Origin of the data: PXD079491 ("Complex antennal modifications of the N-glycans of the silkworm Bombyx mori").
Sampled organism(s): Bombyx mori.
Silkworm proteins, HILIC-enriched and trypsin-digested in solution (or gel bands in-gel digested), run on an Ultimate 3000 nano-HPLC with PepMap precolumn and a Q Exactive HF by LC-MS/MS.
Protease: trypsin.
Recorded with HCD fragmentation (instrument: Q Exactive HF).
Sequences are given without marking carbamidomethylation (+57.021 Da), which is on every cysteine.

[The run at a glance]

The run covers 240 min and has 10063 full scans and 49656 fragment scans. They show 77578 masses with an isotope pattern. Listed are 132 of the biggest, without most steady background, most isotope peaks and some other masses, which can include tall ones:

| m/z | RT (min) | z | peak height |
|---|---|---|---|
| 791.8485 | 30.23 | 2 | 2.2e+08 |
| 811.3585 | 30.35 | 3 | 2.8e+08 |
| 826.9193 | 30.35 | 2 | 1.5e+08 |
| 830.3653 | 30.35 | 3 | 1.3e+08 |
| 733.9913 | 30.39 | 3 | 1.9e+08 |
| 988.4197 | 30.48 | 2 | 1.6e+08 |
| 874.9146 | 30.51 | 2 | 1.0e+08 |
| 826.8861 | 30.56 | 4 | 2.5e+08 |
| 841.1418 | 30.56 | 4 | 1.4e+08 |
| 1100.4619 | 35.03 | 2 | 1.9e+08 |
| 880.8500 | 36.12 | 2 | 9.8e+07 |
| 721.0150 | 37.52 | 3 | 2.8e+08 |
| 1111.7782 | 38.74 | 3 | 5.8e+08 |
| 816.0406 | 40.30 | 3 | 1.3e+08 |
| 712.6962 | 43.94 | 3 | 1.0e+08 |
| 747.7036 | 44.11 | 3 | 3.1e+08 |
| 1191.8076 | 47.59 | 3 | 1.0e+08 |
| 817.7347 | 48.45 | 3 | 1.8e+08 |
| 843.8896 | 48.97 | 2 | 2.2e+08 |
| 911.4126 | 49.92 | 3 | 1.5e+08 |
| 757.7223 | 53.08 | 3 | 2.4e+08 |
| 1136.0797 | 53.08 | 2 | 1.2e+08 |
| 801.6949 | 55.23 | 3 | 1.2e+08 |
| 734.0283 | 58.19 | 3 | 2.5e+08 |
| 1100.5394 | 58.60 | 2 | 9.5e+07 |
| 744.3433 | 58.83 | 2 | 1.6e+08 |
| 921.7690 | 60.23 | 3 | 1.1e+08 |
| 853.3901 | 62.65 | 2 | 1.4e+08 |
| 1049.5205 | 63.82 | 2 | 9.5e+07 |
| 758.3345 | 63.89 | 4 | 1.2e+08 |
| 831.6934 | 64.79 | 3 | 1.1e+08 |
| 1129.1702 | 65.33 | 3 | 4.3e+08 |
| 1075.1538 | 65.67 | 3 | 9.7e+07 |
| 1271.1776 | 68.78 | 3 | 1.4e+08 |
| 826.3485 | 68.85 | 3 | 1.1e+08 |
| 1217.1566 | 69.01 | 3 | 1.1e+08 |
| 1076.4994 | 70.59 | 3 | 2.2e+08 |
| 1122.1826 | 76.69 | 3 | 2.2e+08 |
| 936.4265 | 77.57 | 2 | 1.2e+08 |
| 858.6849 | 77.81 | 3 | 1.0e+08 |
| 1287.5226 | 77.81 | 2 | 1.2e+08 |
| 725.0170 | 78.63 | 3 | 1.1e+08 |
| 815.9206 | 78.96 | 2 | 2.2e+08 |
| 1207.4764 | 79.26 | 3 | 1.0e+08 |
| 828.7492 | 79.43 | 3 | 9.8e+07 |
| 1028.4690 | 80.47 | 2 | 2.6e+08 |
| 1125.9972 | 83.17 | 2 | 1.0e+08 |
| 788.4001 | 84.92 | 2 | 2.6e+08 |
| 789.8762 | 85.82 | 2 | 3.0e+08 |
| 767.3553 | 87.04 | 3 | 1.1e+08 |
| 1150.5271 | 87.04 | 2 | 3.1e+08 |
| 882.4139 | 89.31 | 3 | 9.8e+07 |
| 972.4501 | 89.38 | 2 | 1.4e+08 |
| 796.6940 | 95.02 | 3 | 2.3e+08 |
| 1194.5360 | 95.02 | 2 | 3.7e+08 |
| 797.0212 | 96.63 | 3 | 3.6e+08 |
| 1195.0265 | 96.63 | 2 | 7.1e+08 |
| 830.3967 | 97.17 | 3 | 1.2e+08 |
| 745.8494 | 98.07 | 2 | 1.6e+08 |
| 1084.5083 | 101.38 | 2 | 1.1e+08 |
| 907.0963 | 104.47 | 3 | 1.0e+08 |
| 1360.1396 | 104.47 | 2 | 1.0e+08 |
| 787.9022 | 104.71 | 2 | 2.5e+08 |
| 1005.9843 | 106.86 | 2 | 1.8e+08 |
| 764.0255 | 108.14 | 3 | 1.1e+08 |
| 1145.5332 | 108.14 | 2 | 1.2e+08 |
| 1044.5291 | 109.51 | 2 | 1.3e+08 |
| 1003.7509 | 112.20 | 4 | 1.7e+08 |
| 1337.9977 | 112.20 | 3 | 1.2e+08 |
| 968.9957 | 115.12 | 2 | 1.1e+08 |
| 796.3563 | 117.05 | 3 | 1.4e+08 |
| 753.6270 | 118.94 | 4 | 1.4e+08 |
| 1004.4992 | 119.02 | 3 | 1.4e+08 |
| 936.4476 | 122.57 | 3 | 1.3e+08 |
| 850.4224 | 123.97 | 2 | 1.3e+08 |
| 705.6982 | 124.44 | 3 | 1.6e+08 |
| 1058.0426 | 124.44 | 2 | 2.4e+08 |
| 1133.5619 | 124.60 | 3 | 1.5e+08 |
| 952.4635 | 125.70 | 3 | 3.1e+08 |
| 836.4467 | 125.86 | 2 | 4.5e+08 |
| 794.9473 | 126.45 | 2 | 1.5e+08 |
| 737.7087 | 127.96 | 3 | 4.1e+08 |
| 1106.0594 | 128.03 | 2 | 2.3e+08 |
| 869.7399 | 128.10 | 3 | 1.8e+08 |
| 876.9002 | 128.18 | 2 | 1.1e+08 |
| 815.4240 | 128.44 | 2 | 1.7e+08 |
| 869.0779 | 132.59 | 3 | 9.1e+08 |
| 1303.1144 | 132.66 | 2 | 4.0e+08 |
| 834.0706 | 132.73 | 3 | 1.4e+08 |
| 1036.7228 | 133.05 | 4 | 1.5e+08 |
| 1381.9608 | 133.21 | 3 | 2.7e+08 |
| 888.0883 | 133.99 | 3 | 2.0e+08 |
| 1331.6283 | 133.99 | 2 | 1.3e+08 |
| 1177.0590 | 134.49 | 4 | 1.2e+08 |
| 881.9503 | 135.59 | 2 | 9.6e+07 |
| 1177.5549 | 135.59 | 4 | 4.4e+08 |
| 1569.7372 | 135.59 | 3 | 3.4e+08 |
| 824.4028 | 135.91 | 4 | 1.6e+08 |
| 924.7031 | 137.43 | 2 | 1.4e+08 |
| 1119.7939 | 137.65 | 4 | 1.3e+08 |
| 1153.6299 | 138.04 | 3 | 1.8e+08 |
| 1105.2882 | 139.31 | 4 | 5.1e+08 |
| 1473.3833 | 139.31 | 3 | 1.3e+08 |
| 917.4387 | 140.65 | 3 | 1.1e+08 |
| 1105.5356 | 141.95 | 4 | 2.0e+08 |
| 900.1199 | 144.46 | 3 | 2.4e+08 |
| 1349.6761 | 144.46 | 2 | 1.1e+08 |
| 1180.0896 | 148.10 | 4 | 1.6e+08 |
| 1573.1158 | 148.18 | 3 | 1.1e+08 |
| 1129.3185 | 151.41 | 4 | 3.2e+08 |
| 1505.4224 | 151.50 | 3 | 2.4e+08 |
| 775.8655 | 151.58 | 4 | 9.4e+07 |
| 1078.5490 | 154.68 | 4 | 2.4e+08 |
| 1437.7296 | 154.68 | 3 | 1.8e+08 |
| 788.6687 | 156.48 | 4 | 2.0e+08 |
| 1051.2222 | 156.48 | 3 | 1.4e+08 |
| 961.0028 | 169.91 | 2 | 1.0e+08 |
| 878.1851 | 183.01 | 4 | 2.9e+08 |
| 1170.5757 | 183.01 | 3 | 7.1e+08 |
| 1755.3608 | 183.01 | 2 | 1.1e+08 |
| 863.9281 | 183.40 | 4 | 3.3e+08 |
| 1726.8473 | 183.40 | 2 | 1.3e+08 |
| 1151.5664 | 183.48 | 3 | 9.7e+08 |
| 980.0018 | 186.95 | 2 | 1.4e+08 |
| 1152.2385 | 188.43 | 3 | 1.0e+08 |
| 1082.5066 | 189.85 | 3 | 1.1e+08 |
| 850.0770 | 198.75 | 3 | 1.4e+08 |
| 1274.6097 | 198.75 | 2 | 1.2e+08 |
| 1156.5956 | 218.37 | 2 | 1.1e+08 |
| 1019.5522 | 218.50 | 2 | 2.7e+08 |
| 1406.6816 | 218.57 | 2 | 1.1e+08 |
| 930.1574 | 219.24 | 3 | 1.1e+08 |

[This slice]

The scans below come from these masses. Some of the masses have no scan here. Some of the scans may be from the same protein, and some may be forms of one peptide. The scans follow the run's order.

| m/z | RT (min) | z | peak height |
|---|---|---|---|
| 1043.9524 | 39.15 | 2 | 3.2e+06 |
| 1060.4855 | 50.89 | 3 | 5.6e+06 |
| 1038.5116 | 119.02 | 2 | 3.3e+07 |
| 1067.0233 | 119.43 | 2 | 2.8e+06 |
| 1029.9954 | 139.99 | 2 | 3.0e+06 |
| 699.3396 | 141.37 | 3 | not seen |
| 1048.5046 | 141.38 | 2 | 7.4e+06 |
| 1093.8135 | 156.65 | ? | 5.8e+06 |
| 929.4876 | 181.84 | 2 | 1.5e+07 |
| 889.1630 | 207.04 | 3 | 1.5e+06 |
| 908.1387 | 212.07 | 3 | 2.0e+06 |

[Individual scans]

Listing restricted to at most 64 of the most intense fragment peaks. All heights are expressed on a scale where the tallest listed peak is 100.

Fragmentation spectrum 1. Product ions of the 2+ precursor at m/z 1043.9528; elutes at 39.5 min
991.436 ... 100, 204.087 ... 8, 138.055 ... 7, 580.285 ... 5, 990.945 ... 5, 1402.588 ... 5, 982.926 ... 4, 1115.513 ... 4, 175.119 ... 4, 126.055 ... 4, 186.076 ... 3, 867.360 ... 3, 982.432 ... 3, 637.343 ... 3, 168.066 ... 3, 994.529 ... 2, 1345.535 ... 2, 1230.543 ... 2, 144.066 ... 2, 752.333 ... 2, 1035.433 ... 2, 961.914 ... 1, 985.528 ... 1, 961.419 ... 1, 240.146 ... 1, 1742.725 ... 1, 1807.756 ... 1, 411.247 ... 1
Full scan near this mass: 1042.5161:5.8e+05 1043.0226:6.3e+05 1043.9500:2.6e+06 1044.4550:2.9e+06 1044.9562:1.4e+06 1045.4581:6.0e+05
What it could be:
1) [+42.0106]-M[+15.9949]RPQNGDDGYEEPEVHR (confidence 90%)
Peak identities:
- 175.119: y1
- 411.247: y3
- 637.343: y5
- 1035.433: p-NH3++
- 1115.513: y9
- 1230.543: y10
- 1402.588: y12

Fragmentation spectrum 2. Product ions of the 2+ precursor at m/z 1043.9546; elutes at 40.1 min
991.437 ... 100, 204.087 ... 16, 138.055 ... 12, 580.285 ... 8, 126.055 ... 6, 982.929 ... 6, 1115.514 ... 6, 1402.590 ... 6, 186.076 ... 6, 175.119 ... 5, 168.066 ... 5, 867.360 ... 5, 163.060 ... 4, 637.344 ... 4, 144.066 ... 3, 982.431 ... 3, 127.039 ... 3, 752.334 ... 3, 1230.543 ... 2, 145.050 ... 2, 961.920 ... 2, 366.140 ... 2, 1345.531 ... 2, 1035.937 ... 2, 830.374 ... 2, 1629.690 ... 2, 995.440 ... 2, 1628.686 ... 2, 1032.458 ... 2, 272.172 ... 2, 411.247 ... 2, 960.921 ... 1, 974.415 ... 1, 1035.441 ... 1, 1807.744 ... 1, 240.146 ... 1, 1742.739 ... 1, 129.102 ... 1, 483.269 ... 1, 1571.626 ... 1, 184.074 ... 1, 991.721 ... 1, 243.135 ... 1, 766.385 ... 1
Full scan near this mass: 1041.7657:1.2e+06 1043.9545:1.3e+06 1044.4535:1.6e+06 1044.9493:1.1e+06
The same precursor as scan 1. Shared peaks include that scan's y1, y3, y5, y9, y10 and y12.
What it could be:
1) [+42.0106]-M[+15.9949]RPQNGDDGYEEPEVHR (confidence 90%)
Peak identities:
- 175.119: y1
- 411.247: y3
- 637.344: y5
- 766.385: y6
- 1035.441: p-NH3++
- 1035.937: p-NH3++ isotope
- 1115.514: y9
- 1230.543: y10
- 1402.590: y12

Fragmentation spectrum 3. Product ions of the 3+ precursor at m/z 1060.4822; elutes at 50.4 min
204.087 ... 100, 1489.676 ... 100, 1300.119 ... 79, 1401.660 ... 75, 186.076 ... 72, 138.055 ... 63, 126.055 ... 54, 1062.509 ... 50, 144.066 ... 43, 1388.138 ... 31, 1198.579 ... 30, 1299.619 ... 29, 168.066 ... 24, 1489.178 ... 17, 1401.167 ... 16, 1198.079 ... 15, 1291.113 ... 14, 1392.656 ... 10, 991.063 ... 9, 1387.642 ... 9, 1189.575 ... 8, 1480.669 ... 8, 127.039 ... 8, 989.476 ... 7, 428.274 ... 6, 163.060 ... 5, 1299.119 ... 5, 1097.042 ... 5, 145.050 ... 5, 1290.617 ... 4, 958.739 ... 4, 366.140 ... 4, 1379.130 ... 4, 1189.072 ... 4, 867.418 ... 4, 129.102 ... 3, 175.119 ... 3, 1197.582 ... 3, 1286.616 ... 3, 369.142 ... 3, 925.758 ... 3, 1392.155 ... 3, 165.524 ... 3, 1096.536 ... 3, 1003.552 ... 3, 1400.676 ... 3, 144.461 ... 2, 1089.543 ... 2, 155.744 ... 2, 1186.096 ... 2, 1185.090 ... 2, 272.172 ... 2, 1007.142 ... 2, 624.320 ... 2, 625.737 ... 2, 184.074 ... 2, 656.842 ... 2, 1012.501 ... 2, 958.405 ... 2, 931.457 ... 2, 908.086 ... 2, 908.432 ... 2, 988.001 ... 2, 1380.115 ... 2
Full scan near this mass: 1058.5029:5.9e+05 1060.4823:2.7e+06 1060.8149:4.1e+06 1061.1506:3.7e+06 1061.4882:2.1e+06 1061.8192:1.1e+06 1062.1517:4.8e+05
What it could be: no confident match

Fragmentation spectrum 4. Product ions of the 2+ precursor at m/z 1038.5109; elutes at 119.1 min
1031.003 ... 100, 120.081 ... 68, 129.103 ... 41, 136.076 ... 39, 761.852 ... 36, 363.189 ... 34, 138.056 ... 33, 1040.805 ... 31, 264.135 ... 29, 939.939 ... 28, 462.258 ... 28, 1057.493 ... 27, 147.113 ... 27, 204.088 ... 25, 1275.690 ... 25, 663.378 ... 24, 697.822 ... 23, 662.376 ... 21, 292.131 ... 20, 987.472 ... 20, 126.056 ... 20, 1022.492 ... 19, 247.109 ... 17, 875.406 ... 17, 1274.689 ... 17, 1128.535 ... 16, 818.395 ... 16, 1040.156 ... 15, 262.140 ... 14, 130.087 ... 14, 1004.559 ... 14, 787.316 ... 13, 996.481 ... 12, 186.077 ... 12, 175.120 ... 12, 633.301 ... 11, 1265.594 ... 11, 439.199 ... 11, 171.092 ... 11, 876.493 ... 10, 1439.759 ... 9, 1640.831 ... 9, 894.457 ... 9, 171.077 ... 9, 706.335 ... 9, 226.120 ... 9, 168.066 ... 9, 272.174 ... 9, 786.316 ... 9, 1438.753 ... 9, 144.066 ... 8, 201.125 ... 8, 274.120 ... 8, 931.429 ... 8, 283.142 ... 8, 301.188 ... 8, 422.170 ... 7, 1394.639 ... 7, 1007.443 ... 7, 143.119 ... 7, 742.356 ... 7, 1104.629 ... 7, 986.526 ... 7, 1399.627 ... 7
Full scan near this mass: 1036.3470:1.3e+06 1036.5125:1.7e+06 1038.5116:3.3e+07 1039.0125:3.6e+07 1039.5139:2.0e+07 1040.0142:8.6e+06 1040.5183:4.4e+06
What it could be:
1) QYFSNYGNVQNVSIVTDK (confidence 90%)
Peak identities:
- 120.081: imm F
- 129.103: y1-H2O
- 130.087: y1-NH3
- 136.076: imm Y
- 147.113: y1
- 262.140: y2
- 264.135: a2
- 274.120: b2-H2O
- 292.131: b2
- 363.189: y3
- 422.170: b3-NH3
- 439.199: b3
- 462.258: y4
- 662.376: y6
- 786.316: b6-NH3
- 986.526: y9-NH3

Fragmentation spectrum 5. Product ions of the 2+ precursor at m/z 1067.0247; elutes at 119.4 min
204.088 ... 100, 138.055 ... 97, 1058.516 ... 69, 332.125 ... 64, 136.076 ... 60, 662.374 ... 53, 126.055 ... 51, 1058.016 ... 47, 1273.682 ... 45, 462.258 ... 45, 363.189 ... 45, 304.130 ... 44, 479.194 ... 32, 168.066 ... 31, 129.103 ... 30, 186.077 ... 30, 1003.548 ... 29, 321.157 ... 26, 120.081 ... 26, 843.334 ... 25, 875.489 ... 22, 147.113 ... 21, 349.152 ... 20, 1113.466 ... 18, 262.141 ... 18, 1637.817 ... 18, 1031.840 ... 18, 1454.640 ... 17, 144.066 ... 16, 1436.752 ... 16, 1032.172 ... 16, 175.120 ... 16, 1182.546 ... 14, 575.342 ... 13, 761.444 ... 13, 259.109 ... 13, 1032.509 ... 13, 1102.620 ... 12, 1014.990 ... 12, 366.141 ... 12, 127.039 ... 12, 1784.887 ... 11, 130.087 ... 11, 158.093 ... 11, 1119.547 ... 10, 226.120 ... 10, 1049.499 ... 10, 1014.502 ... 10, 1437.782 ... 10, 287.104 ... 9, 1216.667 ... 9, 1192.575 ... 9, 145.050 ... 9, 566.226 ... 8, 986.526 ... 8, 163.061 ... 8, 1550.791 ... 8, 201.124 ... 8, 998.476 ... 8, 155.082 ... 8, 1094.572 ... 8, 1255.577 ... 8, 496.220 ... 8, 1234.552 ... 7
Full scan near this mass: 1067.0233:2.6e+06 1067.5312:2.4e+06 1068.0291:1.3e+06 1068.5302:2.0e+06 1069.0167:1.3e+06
What it could be: none found

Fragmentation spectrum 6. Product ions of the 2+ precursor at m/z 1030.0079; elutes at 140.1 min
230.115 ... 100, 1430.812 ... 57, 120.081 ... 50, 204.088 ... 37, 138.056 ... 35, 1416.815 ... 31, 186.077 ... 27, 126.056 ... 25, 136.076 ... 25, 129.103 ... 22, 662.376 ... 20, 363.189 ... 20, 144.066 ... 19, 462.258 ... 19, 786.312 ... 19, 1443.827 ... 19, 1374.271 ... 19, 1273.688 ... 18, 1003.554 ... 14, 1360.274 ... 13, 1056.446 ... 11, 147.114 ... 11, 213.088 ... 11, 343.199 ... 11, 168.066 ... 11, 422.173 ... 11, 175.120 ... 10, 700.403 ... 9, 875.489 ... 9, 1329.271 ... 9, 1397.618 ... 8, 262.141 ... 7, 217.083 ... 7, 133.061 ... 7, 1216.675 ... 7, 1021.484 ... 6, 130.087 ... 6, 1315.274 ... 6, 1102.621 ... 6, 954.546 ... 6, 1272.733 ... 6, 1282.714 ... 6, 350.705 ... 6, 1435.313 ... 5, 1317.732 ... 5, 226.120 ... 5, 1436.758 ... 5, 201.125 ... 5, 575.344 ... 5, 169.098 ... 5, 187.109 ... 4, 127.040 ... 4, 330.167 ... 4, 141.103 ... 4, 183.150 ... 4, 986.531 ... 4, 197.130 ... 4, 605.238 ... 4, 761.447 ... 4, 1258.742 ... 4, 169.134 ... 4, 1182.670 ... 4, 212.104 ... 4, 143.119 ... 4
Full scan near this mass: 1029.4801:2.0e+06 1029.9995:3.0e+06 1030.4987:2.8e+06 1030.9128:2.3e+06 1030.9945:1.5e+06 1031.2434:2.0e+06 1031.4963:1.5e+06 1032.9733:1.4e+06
Relative to scan 4, the neutral mass is about 17.01 Da lighter. The peaks in common include scan 4's y1, y2, y3, y4 and y6.
What it could be:
1) [-17.0265]-QYFSNYGNVQNVSIVTDK (confidence 99%)
Peak identities:
- 120.081: imm F
- 129.103: y1-H2O
- 130.087: y1-NH3
- 136.076: imm Y
- 147.114: y1
- 262.141: y2
- 363.189: y3
- 422.173: b3
- 462.258: y4
- 575.344: y5
- 605.238: b5-H2O
- 662.376: y6
- 761.447: y7
- 786.312: b6
- 875.489: y8
- 986.531: y9-NH3
- 1003.554: y9
- 1021.484: p-NH3++
- 1056.446: b9
- 1102.621: y10
- 1216.675: y11
- 1273.688: y12
- 1397.618: b12
- 1436.758: y13

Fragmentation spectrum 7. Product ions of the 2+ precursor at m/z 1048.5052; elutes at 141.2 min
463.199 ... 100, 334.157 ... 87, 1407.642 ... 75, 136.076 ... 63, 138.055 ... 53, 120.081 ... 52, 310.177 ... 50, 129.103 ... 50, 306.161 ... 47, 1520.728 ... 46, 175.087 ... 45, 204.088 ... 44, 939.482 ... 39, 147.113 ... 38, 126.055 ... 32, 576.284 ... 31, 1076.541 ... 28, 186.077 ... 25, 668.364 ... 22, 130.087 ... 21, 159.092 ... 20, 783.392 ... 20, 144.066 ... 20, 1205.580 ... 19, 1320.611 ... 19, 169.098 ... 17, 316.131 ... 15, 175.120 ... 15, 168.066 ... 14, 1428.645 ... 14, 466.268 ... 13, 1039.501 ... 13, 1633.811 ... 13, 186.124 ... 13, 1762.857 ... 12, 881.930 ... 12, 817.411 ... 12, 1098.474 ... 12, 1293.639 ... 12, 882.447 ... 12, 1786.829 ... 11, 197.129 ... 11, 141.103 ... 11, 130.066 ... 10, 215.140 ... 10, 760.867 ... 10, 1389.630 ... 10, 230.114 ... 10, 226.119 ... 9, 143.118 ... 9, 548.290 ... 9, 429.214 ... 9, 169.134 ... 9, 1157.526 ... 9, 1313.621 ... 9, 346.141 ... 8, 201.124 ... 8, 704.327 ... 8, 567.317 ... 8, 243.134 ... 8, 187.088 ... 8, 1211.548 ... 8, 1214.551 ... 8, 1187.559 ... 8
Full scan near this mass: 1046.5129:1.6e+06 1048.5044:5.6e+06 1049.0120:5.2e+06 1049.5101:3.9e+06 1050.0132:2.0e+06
What it could be:
1) FWEIISDEHGVDTTGVYK (confidence 99%)
Peak identities:
- 120.081: imm F
- 129.103: y1-H2O
- 130.087: y1-NH3
- 136.076: imm Y
- 147.113: y1
- 159.092: imm W
- 201.124: internal-IS
- 215.140: internal-EI-CO
- 243.134: internal-EI
- 306.161: a2
- 310.177: y2
- 316.131: internal-WE
- 334.157: b2
- 429.214: internal-WEI
- 463.199: b3
- 466.268: y4
- 548.290: a4
- 567.317: y5
- 576.284: b4
- 668.364: y6
- 704.327: y13++
- 760.867: y14++
- 783.392: y7
- 817.411: y15++
- 881.930: y16++
- 939.482: y9
- 1039.501: p-H2O++
- 1076.541: y10
- 1157.526: b9
- 1205.580: y11
- 1214.551: b10
- 1313.621: b11
- 1320.611: y12
- 1389.630: y13-H2O
- 1407.642: y13
- 1428.645: b12
- 1520.728: y14
- 1633.811: y15
- 1762.857: y16
- 1786.829: b16

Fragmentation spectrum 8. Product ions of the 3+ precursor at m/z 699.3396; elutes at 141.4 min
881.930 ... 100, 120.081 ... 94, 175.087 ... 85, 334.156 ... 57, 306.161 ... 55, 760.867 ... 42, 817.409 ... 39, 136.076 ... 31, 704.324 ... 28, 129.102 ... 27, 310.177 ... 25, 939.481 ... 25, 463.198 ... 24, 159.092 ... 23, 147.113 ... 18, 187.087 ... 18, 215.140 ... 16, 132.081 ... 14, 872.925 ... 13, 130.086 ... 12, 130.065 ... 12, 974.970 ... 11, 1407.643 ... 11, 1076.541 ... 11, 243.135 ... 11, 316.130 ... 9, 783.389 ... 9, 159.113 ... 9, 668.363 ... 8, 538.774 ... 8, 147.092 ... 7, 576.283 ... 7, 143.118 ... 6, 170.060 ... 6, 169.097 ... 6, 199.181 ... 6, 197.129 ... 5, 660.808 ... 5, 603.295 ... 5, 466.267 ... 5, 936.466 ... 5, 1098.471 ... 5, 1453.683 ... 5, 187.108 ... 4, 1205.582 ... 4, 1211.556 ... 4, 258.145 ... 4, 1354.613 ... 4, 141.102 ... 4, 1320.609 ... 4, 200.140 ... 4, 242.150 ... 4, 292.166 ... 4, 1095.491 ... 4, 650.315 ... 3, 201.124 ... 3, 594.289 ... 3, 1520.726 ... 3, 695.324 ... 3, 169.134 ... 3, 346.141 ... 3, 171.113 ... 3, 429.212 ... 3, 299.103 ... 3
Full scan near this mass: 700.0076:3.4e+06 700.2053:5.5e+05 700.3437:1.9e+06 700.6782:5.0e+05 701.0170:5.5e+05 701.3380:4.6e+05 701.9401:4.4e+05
Same neutral mass as scan 7, in a different charge state and at about the same time. Recurring here: scan 7's y11, y12, y13, y13++, y14, y14++, y15++ and y16++.
What it could be:
1) FWEIISDEHGVDTTGVYK (confidence 99%)
Peak identities:
- 120.081: imm F
- 129.102: y1-H2O
- 130.086: y1-NH3
- 136.076: imm Y
- 147.113: y1
- 159.092: imm W
- 201.124: internal-IS
- 215.140: internal-EI-CO
- 243.135: internal-EI
- 258.145: internal-TGV
- 292.166: y2-H2O
- 306.161: a2
- 310.177: y2
- 316.130: internal-WE
- 334.156: b2
- 429.212: internal-WEI
- 463.198: b3
- 466.267: y4
- 538.774: y10++
- 576.283: b4
- 594.289: y11-H2O++
- 603.295: y11++
- 650.315: y17+++
- 660.808: y12++
- 668.363: y6
- 695.324: y13-H2O++
- 704.324: y13++
- 760.867: y14++
- 783.389: y7
- 817.409: y15++
- 872.925: y16-H2O++
- 881.930: y16++
- 939.481: y9
- 974.970: y17++
- 1076.541: y10
- 1205.582: y11
- 1320.609: y12
- 1407.643: y13
- 1520.726: y14

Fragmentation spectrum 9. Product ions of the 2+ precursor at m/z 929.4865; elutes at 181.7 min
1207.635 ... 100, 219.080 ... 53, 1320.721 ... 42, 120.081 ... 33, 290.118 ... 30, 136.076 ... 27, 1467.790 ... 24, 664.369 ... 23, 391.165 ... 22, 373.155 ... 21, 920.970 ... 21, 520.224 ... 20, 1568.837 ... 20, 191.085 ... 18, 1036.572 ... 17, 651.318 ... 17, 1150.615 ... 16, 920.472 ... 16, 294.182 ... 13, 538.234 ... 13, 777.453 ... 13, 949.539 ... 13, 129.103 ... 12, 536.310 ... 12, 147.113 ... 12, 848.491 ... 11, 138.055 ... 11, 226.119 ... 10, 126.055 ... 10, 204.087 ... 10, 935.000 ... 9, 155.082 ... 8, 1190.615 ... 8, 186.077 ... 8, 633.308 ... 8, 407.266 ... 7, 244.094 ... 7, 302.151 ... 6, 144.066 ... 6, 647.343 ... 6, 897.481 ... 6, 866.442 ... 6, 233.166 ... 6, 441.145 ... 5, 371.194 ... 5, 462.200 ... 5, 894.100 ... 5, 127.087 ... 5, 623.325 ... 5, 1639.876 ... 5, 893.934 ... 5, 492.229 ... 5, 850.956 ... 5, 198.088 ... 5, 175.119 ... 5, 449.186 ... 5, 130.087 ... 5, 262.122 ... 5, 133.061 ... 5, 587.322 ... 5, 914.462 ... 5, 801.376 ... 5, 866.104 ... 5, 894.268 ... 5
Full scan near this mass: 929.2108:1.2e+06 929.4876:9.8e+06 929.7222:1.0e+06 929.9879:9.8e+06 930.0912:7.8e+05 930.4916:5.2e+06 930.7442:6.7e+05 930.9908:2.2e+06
What it could be:
1) M[+15.9949]AATFIGNSTAIQELFK (confidence 90%)
Peak identities:
- 120.081: imm F
- 129.103: y1-H2O
- 130.087: y1-NH3
- 147.113: y1
- 155.082: b2-CH4SO
- 191.085: a2
- 219.080: b2
- 226.119: b3-CH4SO
- 262.122: a3
- 290.118: b3
- 294.182: y2
- 371.194: internal-IQE
- 373.155: b4-H2O
- 391.165: b4
- 407.266: y3
- 520.224: b5-H2O
- 536.310: y4
- 538.234: b5
- 587.322: b6-CH4SO
- 623.325: a6
- 633.308: b6-H2O
- 647.343: y5-NH3
- 651.318: b6
- 664.369: y5
- 777.453: y6
- 848.491: y7
- 897.481: p-CH4SO++
- 920.472: p-H2O++
- 920.970: p-NH3++
- 949.539: y8
- 1036.572: y9
- 1150.615: y10
- 1190.615: y11-NH3
- 1207.635: y11
- 1320.721: y12
- 1467.790: y13
- 1568.837: y14
- 1639.876: y15

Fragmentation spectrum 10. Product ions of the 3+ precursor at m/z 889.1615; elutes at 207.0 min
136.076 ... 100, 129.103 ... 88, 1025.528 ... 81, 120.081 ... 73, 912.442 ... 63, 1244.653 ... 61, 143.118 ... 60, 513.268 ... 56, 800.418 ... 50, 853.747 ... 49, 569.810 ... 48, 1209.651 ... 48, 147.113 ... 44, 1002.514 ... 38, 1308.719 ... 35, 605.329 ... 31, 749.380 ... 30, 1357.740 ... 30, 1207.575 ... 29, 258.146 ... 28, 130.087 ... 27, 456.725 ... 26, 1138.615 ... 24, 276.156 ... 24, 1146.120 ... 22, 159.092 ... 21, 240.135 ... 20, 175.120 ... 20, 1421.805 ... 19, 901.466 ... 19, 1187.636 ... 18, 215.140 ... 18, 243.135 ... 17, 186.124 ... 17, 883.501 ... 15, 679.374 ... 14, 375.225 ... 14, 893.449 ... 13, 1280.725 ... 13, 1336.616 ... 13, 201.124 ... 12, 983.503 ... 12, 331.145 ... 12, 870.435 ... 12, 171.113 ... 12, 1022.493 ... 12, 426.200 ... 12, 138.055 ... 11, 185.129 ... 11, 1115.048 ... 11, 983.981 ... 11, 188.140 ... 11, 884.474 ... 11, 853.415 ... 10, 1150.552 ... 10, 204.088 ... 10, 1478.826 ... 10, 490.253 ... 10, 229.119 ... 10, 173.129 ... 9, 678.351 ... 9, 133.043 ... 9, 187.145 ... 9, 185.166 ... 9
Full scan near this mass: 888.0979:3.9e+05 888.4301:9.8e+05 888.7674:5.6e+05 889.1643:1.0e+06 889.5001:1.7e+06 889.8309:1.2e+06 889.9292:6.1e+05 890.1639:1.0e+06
What it could be: no peptide assigned

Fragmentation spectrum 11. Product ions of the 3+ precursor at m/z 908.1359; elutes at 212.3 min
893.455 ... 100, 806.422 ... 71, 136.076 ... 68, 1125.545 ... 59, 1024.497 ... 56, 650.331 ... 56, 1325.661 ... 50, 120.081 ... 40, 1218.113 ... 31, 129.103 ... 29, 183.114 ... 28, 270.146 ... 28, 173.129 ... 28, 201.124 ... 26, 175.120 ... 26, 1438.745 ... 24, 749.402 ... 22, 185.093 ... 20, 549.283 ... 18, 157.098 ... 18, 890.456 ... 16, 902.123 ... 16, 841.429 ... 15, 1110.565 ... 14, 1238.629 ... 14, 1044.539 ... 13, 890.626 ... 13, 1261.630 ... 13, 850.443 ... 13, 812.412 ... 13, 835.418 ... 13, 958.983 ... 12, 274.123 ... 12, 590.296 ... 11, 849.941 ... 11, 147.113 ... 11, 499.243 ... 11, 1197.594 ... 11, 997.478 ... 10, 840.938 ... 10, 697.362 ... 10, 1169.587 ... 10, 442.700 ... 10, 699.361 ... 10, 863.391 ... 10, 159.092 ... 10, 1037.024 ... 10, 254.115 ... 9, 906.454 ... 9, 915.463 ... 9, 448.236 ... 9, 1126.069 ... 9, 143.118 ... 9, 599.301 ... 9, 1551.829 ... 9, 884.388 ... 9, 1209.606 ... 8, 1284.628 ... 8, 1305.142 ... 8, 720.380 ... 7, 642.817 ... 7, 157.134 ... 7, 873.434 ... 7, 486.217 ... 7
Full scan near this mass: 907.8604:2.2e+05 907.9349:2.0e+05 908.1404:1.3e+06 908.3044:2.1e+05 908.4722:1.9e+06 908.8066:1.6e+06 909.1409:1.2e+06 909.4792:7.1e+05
What it could be:
1) LSSPSYGDLNHLISLTMSGVTTCLR (confidence 99%)
Peak identities:
- 129.103: internal-GV-CO
- 136.076: imm Y
- 157.098: internal-GV
- 173.129: a2
- 175.120: y1
- 183.114: b2-H2O
- 185.093: internal-SP
- 201.124: b2
- 270.146: b3-H2O
- 274.123: internal-CL
- 448.236: y3
- 549.283: y4
- 642.817: b12++
- 650.331: y5
- 699.361: b13++
- 749.402: y6
- 806.422: y7
- 812.412: y22+++
- 840.938: b16-H2O++
- 841.429: b16-NH3++
- 849.941: b16++
- 850.443: b16++ isotope
- 893.455: y8
- 902.123: p-H2O+++
- 906.454: b17-H2O++
- 915.463: b17++
- 958.983: b18++
- 1024.497: y9
- 1037.024: b20++
- 1044.539: y19++
- 1125.545: y10
- 1126.069: y20++
- 1169.587: y21++
- 1209.606: y22-NH3++
- 1218.113: y22++
- 1238.629: y11
- 1261.630: y23++
- 1284.628: b12
- 1305.142: y24++
- 1325.661: y12
- 1438.745: y13
- 1551.829: y14

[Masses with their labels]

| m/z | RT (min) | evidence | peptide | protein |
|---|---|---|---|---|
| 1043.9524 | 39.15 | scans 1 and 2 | [+42.0106]-M[+15.9949]RPQNGDDGYEEPEVHR | RRM domain-containing protein (A0A8R2LUT6) |
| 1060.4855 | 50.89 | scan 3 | unlabelled | - |
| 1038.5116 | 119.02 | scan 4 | QYFSNYGNVQNVSIVTDK | RRM domain-containing protein (A0A8R2LUT6) |
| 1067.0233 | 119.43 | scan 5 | unlabelled | - |
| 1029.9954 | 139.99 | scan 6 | [-17.0265]-QYFSNYGNVQNVSIVTDK | RRM domain-containing protein (A0A8R2LUT6) |
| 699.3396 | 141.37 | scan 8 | FWEIISDEHGVDTTGVYK | Tubulin beta chain (A0A8R2C7A0) |
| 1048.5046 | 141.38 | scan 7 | FWEIISDEHGVDTTGVYK | Tubulin beta chain (A0A8R2C7A0) |
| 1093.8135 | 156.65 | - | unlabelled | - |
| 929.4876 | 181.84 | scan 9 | M[+15.9949]AATFIGNSTAIQELFK | bmtub1 |
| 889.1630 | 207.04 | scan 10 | unlabelled | - |
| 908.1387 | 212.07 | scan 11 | LSSPSYGDLNHLISLTMSGVTTCLR | Tubulin beta chain (A0A8R2C7A0) |

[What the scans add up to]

- Scans 1, 2, 4 and 6: 2 peptides of RRM domain-containing protein (A0A8R2LUT6). These scans cover residues 1-17 and 126-143 of its 317 residues.
- Scans 7, 8 and 11: 2 peptides of Tubulin beta chain (A0A8R2C7A0). These scans cover residues 20-37 and 217-241 of its 456 residues.